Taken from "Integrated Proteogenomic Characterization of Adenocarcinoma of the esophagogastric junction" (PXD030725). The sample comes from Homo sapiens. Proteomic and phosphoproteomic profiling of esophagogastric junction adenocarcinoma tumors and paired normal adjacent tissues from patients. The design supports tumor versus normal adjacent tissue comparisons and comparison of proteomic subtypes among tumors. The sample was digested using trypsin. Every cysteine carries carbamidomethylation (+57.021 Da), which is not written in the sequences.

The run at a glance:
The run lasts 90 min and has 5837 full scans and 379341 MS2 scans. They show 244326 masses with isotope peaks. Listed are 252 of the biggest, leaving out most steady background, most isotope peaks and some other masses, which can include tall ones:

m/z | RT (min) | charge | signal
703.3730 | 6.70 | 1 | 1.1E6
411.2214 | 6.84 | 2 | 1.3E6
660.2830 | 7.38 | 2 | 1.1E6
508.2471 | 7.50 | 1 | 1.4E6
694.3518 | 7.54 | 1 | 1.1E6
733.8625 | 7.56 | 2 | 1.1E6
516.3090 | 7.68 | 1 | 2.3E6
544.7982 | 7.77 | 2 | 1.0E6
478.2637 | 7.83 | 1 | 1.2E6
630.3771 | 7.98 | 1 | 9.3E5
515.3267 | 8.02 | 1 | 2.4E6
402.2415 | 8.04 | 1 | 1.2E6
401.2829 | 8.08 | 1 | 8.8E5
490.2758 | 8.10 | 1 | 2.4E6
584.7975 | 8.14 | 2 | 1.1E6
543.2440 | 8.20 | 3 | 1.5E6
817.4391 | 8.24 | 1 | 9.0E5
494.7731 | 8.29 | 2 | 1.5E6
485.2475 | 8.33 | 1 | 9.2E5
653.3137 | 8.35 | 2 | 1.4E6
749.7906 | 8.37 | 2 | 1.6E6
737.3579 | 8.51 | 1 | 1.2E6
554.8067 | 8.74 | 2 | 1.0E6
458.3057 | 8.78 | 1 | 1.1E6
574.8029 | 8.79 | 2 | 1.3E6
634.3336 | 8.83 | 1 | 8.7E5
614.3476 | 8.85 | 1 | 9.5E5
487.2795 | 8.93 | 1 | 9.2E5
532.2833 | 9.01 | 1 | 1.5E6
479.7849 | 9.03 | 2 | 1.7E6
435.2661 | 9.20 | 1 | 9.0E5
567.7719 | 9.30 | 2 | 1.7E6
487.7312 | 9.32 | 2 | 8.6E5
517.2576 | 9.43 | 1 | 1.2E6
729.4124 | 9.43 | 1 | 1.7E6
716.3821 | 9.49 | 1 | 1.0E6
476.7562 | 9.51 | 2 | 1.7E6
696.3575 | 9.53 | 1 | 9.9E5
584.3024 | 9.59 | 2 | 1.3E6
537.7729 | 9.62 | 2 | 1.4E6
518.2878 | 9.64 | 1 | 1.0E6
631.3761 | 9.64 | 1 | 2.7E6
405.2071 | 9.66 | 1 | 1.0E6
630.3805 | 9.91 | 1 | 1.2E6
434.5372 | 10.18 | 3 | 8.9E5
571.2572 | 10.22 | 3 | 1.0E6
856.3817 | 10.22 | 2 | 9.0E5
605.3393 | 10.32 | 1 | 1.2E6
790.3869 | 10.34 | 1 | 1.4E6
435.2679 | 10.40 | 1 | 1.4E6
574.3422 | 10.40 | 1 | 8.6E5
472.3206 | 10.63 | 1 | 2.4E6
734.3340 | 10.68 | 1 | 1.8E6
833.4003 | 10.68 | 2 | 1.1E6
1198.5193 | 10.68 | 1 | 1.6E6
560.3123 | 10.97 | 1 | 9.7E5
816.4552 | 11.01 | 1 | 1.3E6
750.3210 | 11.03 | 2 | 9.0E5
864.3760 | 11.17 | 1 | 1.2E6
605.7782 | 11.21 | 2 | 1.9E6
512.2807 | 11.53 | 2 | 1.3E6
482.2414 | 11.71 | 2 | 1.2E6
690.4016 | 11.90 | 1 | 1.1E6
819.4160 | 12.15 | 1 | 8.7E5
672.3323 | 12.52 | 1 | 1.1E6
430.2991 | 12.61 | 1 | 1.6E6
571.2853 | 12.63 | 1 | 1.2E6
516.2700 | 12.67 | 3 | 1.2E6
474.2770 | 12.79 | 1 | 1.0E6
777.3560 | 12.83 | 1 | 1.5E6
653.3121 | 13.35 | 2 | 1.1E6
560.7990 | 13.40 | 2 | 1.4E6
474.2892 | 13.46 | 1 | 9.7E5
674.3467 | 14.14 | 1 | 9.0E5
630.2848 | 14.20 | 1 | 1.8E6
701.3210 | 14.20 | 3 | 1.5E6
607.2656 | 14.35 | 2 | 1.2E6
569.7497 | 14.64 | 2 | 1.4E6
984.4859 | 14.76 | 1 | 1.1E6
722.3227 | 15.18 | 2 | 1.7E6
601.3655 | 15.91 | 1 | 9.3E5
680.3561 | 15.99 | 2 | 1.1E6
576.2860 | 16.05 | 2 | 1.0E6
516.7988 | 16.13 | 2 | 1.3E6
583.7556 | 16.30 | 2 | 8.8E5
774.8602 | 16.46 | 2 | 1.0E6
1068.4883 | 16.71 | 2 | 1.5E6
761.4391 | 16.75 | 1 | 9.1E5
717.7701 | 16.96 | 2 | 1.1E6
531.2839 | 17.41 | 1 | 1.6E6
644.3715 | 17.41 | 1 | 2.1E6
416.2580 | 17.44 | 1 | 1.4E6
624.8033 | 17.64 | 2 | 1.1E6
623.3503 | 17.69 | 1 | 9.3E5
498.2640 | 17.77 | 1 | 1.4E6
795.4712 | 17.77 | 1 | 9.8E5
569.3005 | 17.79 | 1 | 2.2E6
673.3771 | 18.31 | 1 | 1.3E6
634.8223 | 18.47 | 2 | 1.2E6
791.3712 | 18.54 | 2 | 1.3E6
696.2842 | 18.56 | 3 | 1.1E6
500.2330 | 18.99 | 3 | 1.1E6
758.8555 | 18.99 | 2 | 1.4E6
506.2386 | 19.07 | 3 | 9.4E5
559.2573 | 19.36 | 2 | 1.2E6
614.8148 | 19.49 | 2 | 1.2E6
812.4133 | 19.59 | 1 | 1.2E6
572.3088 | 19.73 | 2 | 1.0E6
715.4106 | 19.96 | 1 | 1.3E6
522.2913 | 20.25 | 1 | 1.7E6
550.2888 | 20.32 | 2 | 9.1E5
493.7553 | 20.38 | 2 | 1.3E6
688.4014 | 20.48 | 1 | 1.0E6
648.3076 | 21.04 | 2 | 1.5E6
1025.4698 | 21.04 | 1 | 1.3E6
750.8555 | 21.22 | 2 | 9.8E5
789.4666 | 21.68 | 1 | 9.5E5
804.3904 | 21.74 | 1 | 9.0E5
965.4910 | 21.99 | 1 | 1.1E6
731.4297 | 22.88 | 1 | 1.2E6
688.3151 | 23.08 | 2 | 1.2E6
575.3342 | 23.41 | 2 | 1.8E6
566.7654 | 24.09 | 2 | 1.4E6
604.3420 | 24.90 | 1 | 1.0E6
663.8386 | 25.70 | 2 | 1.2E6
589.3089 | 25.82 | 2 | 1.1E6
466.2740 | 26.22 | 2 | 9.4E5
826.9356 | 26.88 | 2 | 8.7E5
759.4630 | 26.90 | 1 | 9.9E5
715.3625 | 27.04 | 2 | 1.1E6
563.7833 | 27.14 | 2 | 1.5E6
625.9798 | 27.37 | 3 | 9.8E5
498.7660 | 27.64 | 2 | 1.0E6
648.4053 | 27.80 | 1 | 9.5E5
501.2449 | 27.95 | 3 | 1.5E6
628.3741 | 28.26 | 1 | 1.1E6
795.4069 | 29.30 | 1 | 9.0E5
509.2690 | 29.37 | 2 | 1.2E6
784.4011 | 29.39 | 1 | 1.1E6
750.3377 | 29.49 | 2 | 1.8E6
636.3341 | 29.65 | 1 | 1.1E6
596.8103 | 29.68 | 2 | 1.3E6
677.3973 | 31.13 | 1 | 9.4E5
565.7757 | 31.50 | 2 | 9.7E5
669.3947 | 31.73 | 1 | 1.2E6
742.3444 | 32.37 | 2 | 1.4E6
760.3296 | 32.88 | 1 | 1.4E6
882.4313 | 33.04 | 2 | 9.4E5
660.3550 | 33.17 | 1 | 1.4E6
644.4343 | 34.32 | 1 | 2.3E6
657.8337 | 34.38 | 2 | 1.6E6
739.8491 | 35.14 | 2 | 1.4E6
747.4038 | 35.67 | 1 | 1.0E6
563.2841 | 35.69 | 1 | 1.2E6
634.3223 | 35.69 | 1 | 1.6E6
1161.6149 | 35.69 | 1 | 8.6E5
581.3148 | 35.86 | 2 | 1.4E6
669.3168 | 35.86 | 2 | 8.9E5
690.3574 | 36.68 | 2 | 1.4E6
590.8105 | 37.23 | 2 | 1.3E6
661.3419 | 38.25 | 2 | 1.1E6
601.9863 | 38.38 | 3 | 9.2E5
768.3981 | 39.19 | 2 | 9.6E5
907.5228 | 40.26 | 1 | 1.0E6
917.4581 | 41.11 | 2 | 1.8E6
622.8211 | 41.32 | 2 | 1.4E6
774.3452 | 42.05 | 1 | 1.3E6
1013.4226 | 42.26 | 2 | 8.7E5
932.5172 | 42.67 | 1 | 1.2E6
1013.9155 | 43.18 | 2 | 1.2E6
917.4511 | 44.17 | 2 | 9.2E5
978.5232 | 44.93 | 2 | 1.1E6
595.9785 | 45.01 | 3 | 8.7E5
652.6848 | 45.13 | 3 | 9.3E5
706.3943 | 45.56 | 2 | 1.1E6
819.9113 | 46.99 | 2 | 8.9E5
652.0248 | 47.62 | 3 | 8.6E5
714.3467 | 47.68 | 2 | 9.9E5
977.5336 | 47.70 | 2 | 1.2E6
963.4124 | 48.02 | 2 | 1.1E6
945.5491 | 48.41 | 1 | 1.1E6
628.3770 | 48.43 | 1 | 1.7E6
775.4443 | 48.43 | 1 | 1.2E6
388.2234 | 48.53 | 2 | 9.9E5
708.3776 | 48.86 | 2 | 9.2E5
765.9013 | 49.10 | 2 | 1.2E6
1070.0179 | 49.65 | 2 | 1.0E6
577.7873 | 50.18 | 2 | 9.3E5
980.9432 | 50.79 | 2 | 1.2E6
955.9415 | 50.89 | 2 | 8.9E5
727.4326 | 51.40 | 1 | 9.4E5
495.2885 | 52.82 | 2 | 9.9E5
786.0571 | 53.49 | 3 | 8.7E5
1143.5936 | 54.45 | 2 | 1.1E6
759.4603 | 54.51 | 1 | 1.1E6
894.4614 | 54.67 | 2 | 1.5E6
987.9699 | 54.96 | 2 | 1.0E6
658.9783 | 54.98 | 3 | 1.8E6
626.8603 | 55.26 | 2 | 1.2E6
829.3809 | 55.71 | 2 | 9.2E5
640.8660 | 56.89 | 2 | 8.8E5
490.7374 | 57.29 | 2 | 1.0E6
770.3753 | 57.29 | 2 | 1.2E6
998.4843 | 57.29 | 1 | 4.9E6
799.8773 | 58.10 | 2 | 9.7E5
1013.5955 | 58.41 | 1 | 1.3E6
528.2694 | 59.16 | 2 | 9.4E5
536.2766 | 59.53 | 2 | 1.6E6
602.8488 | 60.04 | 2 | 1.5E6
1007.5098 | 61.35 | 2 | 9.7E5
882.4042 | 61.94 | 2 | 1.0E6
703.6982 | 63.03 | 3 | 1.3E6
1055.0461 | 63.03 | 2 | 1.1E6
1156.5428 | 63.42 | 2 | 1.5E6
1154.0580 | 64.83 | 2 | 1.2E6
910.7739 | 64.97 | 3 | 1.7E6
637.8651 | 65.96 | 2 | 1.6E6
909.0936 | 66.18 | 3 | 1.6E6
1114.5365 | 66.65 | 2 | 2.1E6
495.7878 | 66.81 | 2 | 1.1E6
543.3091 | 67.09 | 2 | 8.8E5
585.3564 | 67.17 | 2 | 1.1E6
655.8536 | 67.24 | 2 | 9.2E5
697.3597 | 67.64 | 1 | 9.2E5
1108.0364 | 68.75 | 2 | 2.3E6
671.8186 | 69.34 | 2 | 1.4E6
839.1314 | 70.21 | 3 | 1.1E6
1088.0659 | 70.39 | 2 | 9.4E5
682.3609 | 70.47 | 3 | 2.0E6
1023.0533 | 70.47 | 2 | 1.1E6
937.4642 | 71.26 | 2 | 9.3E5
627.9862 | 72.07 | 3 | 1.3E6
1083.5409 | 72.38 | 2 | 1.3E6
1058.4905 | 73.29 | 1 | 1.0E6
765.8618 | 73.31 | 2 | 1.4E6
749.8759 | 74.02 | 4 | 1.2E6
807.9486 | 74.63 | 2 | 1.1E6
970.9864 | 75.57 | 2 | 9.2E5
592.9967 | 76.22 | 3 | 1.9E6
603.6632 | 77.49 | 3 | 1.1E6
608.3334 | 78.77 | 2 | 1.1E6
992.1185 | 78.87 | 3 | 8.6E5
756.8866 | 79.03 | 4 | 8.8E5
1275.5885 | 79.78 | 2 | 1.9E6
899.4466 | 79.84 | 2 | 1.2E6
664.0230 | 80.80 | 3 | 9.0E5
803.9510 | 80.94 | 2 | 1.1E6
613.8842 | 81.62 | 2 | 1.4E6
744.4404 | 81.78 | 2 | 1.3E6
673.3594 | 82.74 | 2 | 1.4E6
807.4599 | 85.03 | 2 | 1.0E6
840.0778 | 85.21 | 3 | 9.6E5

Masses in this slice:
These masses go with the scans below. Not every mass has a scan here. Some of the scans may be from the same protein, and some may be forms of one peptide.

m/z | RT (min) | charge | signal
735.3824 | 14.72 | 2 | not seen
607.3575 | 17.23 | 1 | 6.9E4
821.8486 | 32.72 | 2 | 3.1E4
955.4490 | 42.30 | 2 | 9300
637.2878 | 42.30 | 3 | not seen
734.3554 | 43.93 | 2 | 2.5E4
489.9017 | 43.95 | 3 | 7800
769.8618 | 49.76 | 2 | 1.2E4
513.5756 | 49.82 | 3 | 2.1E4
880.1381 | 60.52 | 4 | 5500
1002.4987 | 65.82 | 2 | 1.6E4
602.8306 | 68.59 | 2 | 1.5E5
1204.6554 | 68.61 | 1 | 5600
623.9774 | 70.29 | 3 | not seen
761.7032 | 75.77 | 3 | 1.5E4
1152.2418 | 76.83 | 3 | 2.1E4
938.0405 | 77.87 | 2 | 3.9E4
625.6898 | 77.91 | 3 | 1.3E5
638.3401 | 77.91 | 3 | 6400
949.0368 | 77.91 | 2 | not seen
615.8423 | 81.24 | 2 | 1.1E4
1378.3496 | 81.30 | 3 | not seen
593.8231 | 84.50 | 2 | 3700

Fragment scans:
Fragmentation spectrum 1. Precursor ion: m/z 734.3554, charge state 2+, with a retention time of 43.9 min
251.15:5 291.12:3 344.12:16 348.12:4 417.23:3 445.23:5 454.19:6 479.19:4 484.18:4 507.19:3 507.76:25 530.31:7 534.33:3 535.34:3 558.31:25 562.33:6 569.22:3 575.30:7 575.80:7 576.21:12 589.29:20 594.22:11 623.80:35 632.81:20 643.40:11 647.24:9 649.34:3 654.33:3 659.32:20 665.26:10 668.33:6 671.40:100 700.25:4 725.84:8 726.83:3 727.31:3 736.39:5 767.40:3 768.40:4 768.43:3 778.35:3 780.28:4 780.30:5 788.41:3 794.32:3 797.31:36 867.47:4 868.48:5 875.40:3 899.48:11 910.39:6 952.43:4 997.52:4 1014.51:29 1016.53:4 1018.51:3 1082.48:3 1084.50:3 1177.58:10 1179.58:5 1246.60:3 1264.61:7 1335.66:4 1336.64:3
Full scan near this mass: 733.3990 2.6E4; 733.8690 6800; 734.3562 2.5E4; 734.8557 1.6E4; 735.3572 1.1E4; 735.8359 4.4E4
Interpretation: HIGHLLPMDYSAN
Certainty: 0.99
Protein: N-acetyl-D-glucosamine kinase (NAGK, Q9UJ70)
Assignments: 251.15 b2; 291.12 y3; 344.12 internal PMD; 445.23 b4; 454.19 y4; 507.19 internal PMDY; 507.76 b9 2+; 530.31 a5; 558.31 b5; 569.22 y5; 589.29 b10 2+; 594.22 internal PMDYS; 623.80 b11-H2O 2+; 632.81 b11 2+; 643.40 a6; 659.32 b12-H2O 2+; 665.26 internal PMDYSA; 668.33 b12 2+; 671.40 b6; 700.25 y6; 725.84 parent-NH3 2+; 780.28 y7-NH3; 797.31 y7; 899.48 b8; 910.39 y8; 1014.51 b9; 1177.58 b10; 1246.60 b11-H2O; 1264.61 b11

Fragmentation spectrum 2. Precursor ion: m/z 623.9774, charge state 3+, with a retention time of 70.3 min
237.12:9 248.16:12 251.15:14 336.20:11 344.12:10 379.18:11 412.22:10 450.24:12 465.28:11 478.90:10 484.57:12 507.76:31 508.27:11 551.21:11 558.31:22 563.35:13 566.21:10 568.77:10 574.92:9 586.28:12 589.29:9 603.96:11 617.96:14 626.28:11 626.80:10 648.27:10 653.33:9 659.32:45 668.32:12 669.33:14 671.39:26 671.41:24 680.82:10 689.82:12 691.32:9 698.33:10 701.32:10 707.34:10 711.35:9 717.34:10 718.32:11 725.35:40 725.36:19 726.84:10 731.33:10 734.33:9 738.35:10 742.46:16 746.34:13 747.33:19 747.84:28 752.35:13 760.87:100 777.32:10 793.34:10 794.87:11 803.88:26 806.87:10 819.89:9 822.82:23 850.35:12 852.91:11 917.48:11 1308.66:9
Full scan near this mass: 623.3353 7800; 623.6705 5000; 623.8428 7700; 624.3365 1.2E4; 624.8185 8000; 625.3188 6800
Relative to scan 1, this peptide measures about 402.21 Da heavier. The peaks in common include that scan's b2, b5, b6, b9 2+, b10 2+ and b12 2+.
Interpretation: HIGHLLPMDYSANAIAF
Certainty: 0.99
Protein: N-acetyl-D-glucosamine kinase (NAGK, Q9UJ70)
Assignments: 237.12 y2; 251.15 b2; 336.20 b6 2+; 450.24 b8 2+; 507.76 b9 2+; 558.31 b5; 589.29 b10 2+; 659.32 b12-H2O 2+; 668.32 b12 2+; 671.39 b6; 725.35 b13 2+; 752.35 b14-NH3 2+; 760.87 b14 2+; 852.91 b16 2+

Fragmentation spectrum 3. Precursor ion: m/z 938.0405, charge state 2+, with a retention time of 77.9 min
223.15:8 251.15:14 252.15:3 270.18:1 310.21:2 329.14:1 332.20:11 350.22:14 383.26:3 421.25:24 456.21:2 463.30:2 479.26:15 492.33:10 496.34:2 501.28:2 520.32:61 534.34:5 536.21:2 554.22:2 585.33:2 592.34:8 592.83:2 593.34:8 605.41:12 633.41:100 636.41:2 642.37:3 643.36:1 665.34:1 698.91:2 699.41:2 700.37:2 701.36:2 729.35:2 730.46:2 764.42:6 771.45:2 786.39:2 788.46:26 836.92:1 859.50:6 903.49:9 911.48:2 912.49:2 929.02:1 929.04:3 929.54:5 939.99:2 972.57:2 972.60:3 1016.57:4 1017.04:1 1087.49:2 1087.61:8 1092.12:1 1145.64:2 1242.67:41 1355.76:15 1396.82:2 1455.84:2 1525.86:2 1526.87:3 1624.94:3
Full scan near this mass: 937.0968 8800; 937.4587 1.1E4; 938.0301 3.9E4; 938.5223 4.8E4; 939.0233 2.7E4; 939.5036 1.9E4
Interpretation: HIVAVLPEIDPVLFQGK
Certainty: 0.99
Protein: N-acetyl-D-glucosamine kinase (NAGK, Q9UJ70)
Assignments: 223.15 a2; 251.15 b2; 270.18 internal VAV; 310.21 internal VLP; 332.20 b3-H2O; 350.22 b3; 383.26 internal IVAV; 421.25 b4; 479.26 y4; 492.33 a5; 520.32 b5; 592.34 y5; 592.83 b11 2+; 605.41 a6; 633.41 b6; 642.37 b12 2+; 698.91 b13 2+; 699.41 b13 2+ M+1; 730.46 b7; 771.45 y7-NH3; 788.46 y7; 859.50 b8; 903.49 y8; 929.04 parent-H2O 2+; 929.54 parent-NH3 2+; 972.60 b9; 1016.57 y9; 1087.61 b10; 1242.67 y11; 1355.76 y12; 1396.82 b13; 1525.86 y14; 1526.87 y14 M+1; 1624.94 y15

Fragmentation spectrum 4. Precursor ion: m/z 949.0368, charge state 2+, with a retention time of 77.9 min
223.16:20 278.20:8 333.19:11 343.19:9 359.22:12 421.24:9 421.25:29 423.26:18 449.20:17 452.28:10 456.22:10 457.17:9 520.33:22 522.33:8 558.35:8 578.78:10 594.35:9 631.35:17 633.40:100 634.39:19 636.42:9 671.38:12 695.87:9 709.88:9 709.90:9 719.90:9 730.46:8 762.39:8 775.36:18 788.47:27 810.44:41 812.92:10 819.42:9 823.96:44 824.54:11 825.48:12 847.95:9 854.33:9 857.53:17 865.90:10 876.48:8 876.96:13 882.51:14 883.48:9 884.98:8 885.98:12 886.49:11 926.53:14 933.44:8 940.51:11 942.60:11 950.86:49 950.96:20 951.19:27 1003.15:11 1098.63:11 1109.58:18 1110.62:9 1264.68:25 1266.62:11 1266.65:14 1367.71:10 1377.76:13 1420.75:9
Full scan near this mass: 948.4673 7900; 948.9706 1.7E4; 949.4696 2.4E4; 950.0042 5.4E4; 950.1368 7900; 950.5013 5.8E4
Interpretation: no reliable match

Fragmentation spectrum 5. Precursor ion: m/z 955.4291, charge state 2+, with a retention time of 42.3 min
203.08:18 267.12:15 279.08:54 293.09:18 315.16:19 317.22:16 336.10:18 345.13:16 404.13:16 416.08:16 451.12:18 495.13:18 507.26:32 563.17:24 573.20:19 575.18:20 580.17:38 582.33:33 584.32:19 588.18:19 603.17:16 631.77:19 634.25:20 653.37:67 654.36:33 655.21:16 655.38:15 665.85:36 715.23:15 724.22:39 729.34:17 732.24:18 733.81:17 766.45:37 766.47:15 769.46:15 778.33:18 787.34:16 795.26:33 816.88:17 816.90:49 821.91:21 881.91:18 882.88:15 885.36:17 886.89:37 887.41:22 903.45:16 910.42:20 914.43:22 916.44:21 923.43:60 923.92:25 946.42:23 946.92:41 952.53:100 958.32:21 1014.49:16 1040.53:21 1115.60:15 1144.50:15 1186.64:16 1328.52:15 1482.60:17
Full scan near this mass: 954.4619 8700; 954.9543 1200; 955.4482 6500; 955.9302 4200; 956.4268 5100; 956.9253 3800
Interpretation: M(+15.99)MGDEGSAYWIAHQAVK
Certainty: 0.90
Other candidates: MM(+15.99)GDEGSAYWIAHQAVK - 0.10
Protein: N-acetyl-D-glucosamine kinase (NAGK, Q9UJ70)
Assignments, taking the likeliest candidate: 279.08 b2; 317.22 y3; 336.10 b3; 451.12 b4; 580.17 b5; 582.33 y5; 653.37 y6; 665.85 y12 2+; 724.22 b7; 766.45 y7; 795.26 b8; 881.91 y16 2+; 923.43 parent-CH4SO 2+; 946.42 parent-H2O 2+; 946.92 parent-NH3 2+; 952.53 y8; 958.32 b9; 1115.60 y9; 1186.64 y10; 1328.52 b12

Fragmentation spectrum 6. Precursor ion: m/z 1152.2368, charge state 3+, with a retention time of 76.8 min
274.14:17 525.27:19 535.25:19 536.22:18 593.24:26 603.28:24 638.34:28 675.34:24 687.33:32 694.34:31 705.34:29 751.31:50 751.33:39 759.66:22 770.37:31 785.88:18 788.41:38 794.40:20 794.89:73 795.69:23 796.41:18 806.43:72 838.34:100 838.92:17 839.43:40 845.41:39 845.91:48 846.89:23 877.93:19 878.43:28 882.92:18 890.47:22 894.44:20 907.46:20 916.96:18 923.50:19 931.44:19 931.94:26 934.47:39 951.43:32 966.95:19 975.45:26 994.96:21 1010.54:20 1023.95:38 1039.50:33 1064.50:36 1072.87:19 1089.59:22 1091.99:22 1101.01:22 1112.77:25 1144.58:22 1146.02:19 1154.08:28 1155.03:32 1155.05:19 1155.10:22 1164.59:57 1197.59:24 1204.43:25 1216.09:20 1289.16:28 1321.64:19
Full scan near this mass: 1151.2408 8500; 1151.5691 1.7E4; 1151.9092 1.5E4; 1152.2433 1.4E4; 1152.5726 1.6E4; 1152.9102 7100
Interpretation: LSESYLITTDAAGSIATATPDGGVVLISGTGSNCR
Certainty: 0.90
Protein: N-acetyl-D-glucosamine kinase (NAGK, Q9UJ70)
Assignments: 274.14 internal TAT; 525.27 internal PDGGVV; 536.22 y4; 593.24 y5; 675.34 b6-H2O; 751.31 y7; 785.88 y16-H2O 2+; 788.41 b7-H2O; 794.89 y16 2+; 806.43 b7; 838.34 y8; 845.41 y17 2+; 845.91 y17 2+ M+1; 907.46 b8; 931.44 y19 2+; 931.94 y19 2+ M+1; 951.43 y9; 966.95 y20 2+; 1064.50 y10

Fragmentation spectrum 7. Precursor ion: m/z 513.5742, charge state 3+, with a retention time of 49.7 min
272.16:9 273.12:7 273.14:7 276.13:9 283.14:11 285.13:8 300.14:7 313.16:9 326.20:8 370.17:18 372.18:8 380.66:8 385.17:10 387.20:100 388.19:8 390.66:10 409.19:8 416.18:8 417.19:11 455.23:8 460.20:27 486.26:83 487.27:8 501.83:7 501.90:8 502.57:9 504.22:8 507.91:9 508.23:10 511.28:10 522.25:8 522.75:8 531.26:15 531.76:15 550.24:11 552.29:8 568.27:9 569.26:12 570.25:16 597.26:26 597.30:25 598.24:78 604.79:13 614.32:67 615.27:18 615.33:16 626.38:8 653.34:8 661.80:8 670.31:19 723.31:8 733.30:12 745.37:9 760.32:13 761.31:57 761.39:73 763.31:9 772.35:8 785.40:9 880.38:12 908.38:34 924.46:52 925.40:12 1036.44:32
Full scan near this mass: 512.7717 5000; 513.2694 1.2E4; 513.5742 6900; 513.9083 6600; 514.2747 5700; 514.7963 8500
Interpretation: QAMFHYFQVPDR
Certainty: 0.99
Protein: N-acetyl-D-glucosamine kinase (NAGK, Q9UJ70)
Assignments: 273.12 y2-NH3; 276.13 internal FQ; 285.13 internal FH; 370.17 y3-NH3; 380.66 b6-H2O 2+; 387.20 y3; 460.20 b4-H2O; 486.26 y4; 507.91 parent-NH3 3+; 522.25 y8-H2O 2+; 522.75 y8-NH3 2+; 531.26 y8 2+; 531.76 y8 2+ M+1; 597.26 b5-H2O; 597.30 y5-NH3; 598.24 b5-NH3; 604.79 y9 2+; 614.32 y5; 615.27 b5; 661.80 y10-NH3 2+; 670.31 y10 2+; 760.32 b6-H2O; 761.31 b6-NH3; 761.39 y6; 908.38 b7-NH3; 924.46 y7; 925.40 b7; 1036.44 b8-NH3

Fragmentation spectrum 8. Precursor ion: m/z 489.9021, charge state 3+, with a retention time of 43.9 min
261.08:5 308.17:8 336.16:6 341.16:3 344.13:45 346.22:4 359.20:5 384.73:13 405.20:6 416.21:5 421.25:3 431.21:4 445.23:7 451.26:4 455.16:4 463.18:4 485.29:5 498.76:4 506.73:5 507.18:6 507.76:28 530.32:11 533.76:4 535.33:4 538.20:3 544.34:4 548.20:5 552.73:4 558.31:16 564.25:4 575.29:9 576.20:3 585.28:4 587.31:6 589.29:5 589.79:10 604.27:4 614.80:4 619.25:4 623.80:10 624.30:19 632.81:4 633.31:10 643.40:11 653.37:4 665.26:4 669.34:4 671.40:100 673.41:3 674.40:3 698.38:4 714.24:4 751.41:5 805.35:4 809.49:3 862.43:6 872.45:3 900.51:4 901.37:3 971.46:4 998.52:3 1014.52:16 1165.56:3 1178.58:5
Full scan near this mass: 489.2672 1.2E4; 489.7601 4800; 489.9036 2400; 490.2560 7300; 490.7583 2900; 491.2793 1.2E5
Same neutral mass as scan 1, in a different charge state and at about the same time. The peaks in common include that scan's b4, b5, b6, b9, b9 2+, b10 2+ and b11 2+.
Interpretation: HIGHLLPMDYSAN
Certainty: 0.99
Protein: N-acetyl-D-glucosamine kinase (NAGK, Q9UJ70)
Assignments: 308.17 b3; 344.13 internal PMD; 384.73 b7 2+; 421.25 internal IGHL; 445.23 b4; 498.76 b9-H2O 2+; 507.76 b9 2+; 530.32 a5; 558.31 b5; 589.29 b10 2+; 623.80 b11-H2O 2+; 632.81 b11 2+; 643.40 a6; 665.26 internal PMDYSA; 671.40 b6; 1014.52 b9

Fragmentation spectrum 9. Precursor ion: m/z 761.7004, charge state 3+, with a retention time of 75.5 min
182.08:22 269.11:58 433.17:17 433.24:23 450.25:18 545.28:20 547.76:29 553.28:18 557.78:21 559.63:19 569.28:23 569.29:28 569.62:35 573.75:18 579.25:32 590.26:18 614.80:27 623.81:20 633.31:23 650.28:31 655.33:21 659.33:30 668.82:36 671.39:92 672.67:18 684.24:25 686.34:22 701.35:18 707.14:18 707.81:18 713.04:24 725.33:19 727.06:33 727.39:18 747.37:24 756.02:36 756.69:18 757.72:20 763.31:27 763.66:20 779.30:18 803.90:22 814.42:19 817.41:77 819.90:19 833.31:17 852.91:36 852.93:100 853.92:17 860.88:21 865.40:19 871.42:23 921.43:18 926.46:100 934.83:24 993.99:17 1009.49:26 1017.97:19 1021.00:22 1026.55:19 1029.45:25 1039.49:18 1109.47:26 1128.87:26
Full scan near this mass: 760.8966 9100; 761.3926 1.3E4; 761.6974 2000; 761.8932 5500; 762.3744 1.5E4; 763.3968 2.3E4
Against scan 2, this peptide measures about 413.17 Da heavier. Recurring here: scan 2's b6, b8 2+ and b16 2+. Shifted by that mass: that scan's y2 to 650.28 (y5 here).
Interpretation: HIGHLLPMDYSANAIAFYSY
Certainty: 0.90
Protein: N-acetyl-D-glucosamine kinase (NAGK, Q9UJ70)
Assignments: 182.08 y1; 269.11 y2; 450.25 b8 2+; 579.25 y4; 623.81 b11-H2O 2+; 650.28 y5; 659.33 b12-H2O 2+; 671.39 b6; 756.02 parent-NH3 3+; 817.41 b15 2+; 852.93 b16 2+; 926.46 b17 2+

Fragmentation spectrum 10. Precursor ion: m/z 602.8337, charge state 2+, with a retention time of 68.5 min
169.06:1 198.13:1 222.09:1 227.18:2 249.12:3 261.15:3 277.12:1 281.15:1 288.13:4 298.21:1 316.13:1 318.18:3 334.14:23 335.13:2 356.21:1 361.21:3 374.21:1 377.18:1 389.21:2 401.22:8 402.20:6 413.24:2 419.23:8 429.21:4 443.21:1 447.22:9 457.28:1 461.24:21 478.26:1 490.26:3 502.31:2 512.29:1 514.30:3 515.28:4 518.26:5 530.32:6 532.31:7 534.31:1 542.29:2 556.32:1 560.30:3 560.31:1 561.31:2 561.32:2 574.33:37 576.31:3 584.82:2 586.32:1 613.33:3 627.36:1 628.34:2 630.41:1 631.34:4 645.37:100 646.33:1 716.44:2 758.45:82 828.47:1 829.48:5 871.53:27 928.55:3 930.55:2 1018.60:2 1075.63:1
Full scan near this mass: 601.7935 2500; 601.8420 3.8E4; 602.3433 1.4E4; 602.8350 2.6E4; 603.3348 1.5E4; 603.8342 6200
Interpretation: EGFLLALTQGR
Certainty: 0.99
Protein: N-acetyl-D-glucosamine kinase (NAGK, Q9UJ70)
Assignments: 169.06 b2-H2O; 316.13 b3-H2O; 318.18 internal GFL; 334.14 b3; 419.23 a4; 429.21 b4-H2O; 447.22 b4; 461.24 y4; 542.29 b5-H2O; 556.32 y5-H2O; 574.33 y5; 613.33 b6-H2O; 627.36 y6-H2O; 628.34 y6-NH3; 631.34 b6; 645.37 y6; 758.45 y7; 871.53 y8; 1018.60 y9; 1075.63 y10

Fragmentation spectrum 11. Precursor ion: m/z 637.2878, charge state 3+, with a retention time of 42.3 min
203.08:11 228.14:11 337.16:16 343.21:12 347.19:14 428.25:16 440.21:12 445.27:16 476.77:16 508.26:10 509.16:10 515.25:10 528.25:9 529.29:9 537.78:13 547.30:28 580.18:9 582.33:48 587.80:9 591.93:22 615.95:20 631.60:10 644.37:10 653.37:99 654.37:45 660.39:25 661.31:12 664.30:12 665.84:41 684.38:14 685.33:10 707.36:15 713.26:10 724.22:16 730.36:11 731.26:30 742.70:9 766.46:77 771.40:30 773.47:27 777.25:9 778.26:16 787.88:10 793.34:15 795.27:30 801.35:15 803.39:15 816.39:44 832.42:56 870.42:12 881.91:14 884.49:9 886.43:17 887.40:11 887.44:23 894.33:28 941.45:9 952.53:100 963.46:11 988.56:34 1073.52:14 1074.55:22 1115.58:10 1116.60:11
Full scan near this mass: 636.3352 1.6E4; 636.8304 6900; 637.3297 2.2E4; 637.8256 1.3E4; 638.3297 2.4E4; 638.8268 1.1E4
Same neutral mass as scan 5, in a different charge state and at about the same time. The peaks in common include that scan's b8, y5, y6, y7, y8, y9, y12 2+ and y16 2+.
Interpretation: M(+15.99)MGDEGSAYWIAHQAVK
Certainty: 0.95
Other candidates: MM(+15.99)GDEGSAYWIAHQAVK - 0.05
Protein: N-acetyl-D-glucosamine kinase (NAGK, Q9UJ70)
Assignments, taking the likeliest candidate: 337.16 internal AHQ; 428.25 y4-NH3; 445.27 y4; 476.77 y8 2+; 508.26 internal WIAH; 580.18 b5; 582.33 y5; 615.95 parent-CH4SO 3+; 631.60 parent-NH3 3+; 653.37 y6; 665.84 y12 2+; 724.22 b7; 730.36 y13 2+; 731.26 b8-CH4SO; 766.46 y7; 777.25 b8-H2O; 787.88 y14 2+; 795.27 b8; 816.39 y15 2+; 881.91 y16 2+; 894.33 b9-CH4SO; 952.53 y8; 1115.58 y9; 1116.60 y9 M+1

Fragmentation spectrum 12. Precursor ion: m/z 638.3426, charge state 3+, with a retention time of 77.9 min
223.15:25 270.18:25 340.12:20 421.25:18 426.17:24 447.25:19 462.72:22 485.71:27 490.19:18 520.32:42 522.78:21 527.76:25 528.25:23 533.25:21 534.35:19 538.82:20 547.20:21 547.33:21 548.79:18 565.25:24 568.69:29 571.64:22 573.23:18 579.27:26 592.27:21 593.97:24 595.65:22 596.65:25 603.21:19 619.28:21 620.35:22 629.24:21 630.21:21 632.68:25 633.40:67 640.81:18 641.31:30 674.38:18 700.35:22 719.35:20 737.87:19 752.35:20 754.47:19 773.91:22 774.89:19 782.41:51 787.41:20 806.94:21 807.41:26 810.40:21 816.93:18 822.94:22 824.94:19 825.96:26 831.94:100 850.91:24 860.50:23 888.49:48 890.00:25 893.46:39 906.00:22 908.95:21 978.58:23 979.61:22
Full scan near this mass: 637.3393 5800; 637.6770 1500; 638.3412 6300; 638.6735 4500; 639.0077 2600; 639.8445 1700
Interpretation: no reliable match

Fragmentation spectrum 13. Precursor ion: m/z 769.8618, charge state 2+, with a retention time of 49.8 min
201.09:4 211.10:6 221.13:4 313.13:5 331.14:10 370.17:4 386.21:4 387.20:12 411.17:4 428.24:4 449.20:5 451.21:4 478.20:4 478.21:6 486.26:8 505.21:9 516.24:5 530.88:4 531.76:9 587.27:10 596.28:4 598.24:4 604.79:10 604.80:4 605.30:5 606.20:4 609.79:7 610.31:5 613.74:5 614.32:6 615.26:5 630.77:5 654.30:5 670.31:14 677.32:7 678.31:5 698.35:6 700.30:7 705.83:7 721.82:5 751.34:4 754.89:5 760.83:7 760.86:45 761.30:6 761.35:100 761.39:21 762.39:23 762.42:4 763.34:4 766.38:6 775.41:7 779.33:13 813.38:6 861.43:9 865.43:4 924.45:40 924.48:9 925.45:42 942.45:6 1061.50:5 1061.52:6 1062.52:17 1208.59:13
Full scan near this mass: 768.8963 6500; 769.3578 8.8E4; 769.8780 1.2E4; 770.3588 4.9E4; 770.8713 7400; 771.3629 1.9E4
The same neutral mass as scan 7, at another charge and at about the same time. Recurring here: scan 7's y3, y4, y5, y6, y7, y9 2+ and y10 2+.
Interpretation: QAMFHYFQVPDR
Certainty: 0.99
Protein: N-acetyl-D-glucosamine kinase (NAGK, Q9UJ70)
Assignments: 331.14 b3; 370.17 y3-NH3; 387.20 y3; 478.21 b4; 486.26 y4; 596.28 y9-NH3 2+; 598.24 b5-NH3; 604.80 y9 2+; 605.30 y9 2+ M+1; 614.32 y5; 670.31 y10 2+; 705.83 y11 2+; 760.86 parent-H2O 2+; 761.30 b6-NH3; 761.35 parent-NH3 2+; 761.39 y6; 924.45 y7; 925.45 y7 M+1; 1061.52 y8; 1208.59 y9

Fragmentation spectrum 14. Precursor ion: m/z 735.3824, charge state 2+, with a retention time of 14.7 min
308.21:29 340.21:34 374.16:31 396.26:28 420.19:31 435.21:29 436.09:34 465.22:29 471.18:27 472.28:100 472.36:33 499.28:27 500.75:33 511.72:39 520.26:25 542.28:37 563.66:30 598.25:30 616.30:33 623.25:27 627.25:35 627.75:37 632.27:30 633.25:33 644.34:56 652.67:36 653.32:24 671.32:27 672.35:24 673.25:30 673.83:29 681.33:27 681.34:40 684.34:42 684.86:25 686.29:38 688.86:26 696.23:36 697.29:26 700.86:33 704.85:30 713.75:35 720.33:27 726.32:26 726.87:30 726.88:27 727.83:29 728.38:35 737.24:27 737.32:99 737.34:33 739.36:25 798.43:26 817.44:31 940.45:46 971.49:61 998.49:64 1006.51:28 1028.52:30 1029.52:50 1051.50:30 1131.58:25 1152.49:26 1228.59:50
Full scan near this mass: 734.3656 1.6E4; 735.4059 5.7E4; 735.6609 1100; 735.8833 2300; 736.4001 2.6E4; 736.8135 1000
Interpretation: KIAEGAQQGDPLSR
Certainty: 0.90
Protein: N-acetyl-D-glucosamine kinase (NAGK, Q9UJ70)
Assignments: 472.28 y4; 499.28 b5; 644.34 y6; 726.88 parent-NH3 2+; 971.49 y9; 998.49 b10; 1028.52 y10; 1228.59 y12

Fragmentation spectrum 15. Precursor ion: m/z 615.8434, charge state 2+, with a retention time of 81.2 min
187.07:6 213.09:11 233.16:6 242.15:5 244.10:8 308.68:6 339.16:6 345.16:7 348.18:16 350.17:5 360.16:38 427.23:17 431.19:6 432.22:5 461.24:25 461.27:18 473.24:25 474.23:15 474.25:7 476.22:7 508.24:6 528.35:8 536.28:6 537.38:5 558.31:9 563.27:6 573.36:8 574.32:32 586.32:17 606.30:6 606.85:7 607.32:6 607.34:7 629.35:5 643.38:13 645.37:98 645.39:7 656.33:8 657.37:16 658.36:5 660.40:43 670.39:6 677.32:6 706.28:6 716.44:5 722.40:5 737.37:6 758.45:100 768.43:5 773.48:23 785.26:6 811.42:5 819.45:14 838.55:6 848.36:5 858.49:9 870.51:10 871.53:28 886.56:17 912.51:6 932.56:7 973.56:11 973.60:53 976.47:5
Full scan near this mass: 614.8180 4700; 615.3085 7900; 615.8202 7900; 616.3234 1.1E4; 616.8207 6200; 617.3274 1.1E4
Compared with scan 10, the neutral mass is about 26.02 Da heavier. Recurring here: scan 10's y4, y5, y6, y7 and y8. Moved by the same mass: scan 10's b3 to 360.16, b4 to 473.24, b6 to 657.37.
Interpretation: (+26.02)-EGFLLALTQGR
Certainty: 0.90
Protein: N-acetyl-D-glucosamine kinase (NAGK, Q9UJ70)
Assignments: 213.09 b2; 360.16 b3; 461.24 y4; 473.24 b4; 574.32 y5; 586.32 b5; 607.34 parent-NH3 2+; 645.37 y6; 657.37 b6; 758.45 y7; 871.53 y8

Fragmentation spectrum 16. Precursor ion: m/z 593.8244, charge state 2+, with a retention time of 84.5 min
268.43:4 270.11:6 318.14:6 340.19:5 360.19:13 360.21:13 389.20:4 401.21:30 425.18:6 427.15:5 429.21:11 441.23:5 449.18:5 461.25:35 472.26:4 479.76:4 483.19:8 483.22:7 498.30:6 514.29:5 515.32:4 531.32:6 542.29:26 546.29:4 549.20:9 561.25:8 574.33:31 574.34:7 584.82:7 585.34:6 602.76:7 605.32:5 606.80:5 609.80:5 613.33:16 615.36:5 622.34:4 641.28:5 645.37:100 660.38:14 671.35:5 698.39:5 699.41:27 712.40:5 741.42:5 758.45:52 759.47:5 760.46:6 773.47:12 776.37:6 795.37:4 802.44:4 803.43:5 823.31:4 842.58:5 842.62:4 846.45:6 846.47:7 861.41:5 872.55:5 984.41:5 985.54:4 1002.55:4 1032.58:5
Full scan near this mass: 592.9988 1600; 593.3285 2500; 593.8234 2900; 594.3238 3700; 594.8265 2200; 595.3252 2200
Against scan 10, the neutral mass is about 18.02 Da lighter. Recurring here: scan 10's y4, y5, y6 and y7. Shifted by that mass: scan 10's b4 to 429.21, b6 to 613.33.
Interpretation: (-18.01)-EGFLLALTQGR
Certainty: 0.70
Protein: N-acetyl-D-glucosamine kinase (NAGK, Q9UJ70), if the peptide is right
Assignments: 360.19 y3; 401.21 a4; 429.21 b4; 461.25 y4; 542.29 b5; 574.33 y5; 584.82 parent-H2O 2+; 585.34 a6; 613.33 b6; 645.37 y6; 741.42 y7-NH3; 758.45 y7

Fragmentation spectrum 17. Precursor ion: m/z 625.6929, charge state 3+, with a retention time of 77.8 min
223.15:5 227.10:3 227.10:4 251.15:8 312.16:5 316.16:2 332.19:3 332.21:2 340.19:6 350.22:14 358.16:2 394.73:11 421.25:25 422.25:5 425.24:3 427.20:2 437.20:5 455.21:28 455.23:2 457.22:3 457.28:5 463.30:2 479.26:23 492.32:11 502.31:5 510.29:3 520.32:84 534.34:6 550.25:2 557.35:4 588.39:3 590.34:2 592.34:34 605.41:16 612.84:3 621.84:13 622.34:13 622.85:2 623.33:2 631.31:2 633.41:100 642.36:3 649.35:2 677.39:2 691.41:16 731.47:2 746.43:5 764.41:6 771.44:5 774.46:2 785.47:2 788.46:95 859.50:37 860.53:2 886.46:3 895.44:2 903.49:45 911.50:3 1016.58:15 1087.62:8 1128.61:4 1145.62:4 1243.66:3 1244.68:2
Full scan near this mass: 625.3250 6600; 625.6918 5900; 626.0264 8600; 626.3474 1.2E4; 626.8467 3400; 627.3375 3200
Same neutral mass as scan 3, at another charge and at about the same time. The peaks in common include scan 3's b8, b10, b12 2+, y4, y5, y7, y8 and y9.
Interpretation: HIVAVLPEIDPVLFQGK
Certainty: 0.99
Protein: N-acetyl-D-glucosamine kinase (NAGK, Q9UJ70)
Assignments: 223.15 a2; 227.10 internal PE; 251.15 b2; 312.16 internal DPV; 332.19 y3; 332.21 b3-H2O; 340.19 internal LPE; 350.22 b3; 358.16 internal EID; 394.73 y7 2+; 421.25 b4; 425.24 internal IDPV; 455.21 internal PEID; 457.28 internal PVLF; 479.26 y4; 492.32 a5; 502.31 b5-H2O; 520.32 b5; 592.34 y5; 605.41 a6; 612.84 y11-H2O 2+; 621.84 y11 2+; 622.34 y11 2+ M+1; 633.41 b6; 642.36 b12 2+; 691.41 y6; 771.44 y7-NH3; 788.46 y7; 859.50 b8; 886.46 y8-NH3; 903.49 y8; 1016.58 y9; 1087.62 b10; 1145.62 y10

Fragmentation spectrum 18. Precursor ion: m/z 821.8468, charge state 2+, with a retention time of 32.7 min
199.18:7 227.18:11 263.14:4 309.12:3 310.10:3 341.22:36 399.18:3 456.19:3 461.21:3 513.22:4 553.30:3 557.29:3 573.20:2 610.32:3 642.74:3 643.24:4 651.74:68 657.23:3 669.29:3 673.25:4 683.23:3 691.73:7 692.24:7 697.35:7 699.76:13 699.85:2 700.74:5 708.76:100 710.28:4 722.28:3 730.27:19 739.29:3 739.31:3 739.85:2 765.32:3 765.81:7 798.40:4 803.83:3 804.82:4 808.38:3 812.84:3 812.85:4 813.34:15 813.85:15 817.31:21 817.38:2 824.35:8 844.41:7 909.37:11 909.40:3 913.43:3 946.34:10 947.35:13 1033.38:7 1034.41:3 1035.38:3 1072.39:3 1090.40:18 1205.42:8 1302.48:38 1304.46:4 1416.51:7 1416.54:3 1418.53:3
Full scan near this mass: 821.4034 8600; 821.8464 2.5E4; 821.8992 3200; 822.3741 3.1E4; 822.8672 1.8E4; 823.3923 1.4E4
Interpretation: LINPDGSESGCGGWGH
Certainty: 0.99
Protein: N-acetyl-D-glucosamine kinase (NAGK, Q9UJ70)
Assignments: 199.18 a2; 227.18 b2; 341.22 b3; 399.18 y3; 456.19 y4; 513.22 y5; 553.30 b5; 610.32 b6; 642.74 y13-H2O 2+; 643.24 y13-H2O 2+ M+1; 651.74 y13 2+; 673.25 y6; 697.35 b7; 699.76 y14-H2O 2+; 708.76 y14 2+; 730.27 y7; 808.38 b8-H2O; 812.85 parent-H2O 2+; 813.34 parent-NH3 2+; 817.31 y8; 913.43 b9; 946.34 y9; 1033.38 y10; 1072.39 y11-H2O; 1090.40 y11; 1205.42 y12; 1302.48 y13; 1416.54 y14

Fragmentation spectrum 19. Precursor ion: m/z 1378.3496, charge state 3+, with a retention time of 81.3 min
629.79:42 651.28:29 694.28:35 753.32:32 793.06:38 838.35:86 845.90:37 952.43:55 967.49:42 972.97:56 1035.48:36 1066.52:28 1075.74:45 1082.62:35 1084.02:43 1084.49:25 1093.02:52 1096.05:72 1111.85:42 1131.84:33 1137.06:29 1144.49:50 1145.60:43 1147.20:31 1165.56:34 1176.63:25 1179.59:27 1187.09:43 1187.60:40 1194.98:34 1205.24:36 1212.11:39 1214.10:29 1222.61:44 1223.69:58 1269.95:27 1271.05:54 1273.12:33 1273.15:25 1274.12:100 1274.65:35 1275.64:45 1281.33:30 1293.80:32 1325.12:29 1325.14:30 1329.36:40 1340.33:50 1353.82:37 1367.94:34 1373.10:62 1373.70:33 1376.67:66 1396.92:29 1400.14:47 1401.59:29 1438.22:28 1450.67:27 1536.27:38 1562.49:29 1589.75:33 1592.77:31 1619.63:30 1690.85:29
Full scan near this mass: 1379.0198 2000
Interpretation: DRFPYLSESYLITTDAAGSIATATPDGGVVLISGTGSNCR
Certainty: 0.60
Protein: N-acetyl-D-glucosamine kinase (NAGK, Q9UJ70), if the peptide is right
Assignments: 629.79 b10 2+; 694.28 y6; 838.35 y8; 1035.48 b19-H2O 2+; 1187.09 b22 2+; 1214.10 b23-NH3 2+; 1222.61 b23 2+; 1273.12 b24 2+; 1325.14 y28 2+; 1438.22 y30 2+

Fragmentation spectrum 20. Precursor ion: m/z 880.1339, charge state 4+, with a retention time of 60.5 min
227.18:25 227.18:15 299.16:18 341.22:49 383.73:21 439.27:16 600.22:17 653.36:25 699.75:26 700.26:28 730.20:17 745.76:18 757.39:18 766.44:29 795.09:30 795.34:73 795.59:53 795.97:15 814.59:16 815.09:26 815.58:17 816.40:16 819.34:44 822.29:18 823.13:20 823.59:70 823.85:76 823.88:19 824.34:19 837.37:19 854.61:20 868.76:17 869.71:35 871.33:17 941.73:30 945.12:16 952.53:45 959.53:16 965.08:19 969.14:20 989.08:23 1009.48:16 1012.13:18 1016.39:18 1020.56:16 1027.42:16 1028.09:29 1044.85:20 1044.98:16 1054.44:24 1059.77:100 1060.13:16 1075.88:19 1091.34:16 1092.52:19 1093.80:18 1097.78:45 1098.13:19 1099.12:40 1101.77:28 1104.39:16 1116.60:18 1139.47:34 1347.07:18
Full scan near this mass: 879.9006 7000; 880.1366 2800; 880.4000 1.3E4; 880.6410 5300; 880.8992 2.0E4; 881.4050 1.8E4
Compared with scan 5, the neutral mass is about 1607.66 Da heavier. Recurring here: that scan's y6, y7 and y8.
Interpretation: LINPDGSESGCGGWGHMMGDEGSAYWIAHQAVK
Certainty: 0.90
Protein: N-acetyl-D-glucosamine kinase (NAGK, Q9UJ70)
Assignments: 227.18 b2; 341.22 b3; 383.73 y7 2+; 653.36 y6; 766.44 y7; 816.40 y15 2+; 952.53 y8; 989.08 y28 3+; 1027.42 y29 3+; 1059.77 y30 3+; 1097.78 y31 3+

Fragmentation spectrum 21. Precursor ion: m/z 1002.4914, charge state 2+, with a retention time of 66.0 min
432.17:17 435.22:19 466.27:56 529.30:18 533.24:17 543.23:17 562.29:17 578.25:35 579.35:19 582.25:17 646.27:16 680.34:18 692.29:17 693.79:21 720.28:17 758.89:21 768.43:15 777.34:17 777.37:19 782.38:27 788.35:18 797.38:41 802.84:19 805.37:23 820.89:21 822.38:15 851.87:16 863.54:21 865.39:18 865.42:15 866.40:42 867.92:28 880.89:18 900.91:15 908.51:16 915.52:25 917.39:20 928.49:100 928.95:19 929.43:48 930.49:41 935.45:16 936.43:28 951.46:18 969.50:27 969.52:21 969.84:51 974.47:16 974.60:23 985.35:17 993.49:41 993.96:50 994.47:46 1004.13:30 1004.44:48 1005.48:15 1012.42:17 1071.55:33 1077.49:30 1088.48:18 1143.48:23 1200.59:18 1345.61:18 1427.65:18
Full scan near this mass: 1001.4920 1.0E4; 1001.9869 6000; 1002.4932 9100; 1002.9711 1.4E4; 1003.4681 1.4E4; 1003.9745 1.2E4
Interpretation: FDSIDNLEAAPHDIGYVK
Certainty: 0.75
Protein: N-acetyl-D-glucosamine kinase (NAGK, Q9UJ70), if the peptide is right
Assignments: 466.27 y4; 578.25 b5; 579.35 y5; 692.29 b6; 788.35 b7-NH3; 805.37 b7; 917.39 b8-NH3; 928.49 y8; 928.95 y17 2+; 929.43 b17 2+; 993.49 parent-H2O 2+; 993.96 parent-NH3 2+

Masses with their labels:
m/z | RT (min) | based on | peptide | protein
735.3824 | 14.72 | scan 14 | KIAEGAQQGDPLSR | NAGK
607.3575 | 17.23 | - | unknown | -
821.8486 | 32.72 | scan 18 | LINPDGSESGCGGWGH | NAGK
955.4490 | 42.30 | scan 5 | M(+15.99)MGDEGSAYWIAHQAVK (site uncertain) | NAGK
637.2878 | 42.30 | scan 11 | M(+15.99)MGDEGSAYWIAHQAVK (site uncertain) | NAGK
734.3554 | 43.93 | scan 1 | HIGHLLPMDYSAN | NAGK
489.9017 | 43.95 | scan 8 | HIGHLLPMDYSAN | NAGK
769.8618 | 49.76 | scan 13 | QAMFHYFQVPDR | NAGK
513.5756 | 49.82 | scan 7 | QAMFHYFQVPDR | NAGK
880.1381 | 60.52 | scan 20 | LINPDGSESGCGGWGHMMGDEGSAYWIAHQAVK | NAGK
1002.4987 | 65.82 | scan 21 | FDSIDNLEAAPHDIGYVK (uncertain) | NAGK, if the peptide is right
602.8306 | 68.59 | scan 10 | EGFLLALTQGR | NAGK
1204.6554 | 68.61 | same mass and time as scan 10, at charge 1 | EGFLLALTQGR | NAGK
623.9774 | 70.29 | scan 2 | HIGHLLPMDYSANAIAF | NAGK
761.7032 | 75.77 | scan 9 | HIGHLLPMDYSANAIAFYSY | NAGK
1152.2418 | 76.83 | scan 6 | LSESYLITTDAAGSIATATPDGGVVLISGTGSNCR | NAGK
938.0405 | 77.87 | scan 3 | HIVAVLPEIDPVLFQGK | NAGK
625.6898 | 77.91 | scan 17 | HIVAVLPEIDPVLFQGK | NAGK
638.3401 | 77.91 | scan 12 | unknown | -
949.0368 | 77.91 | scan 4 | unknown | -
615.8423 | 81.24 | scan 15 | (+26.02)-EGFLLALTQGR | NAGK
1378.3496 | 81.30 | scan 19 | DRFPYLSESYLITTDAAGSIATATPDGGVVLISGTGSNCR (uncertain) | NAGK, if the peptide is right
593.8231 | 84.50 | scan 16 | (-18.01)-EGFLLALTQGR (uncertain) | NAGK, if the peptide is right

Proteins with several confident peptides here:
- Scans 1, 2, 3, 5, 6, 7, 8, 9, 10, 11, 13, 14, 15, 17, 18 and 20: 11 peptides of N-acetyl-D-glucosamine kinase (NAGK, Q9UJ70). These scans cover residues 98-165, 186-197, 219-232, 245-261, 281-291 and 322-341 of its 344 residues. Scans 16, 19 and 21 may belong here too.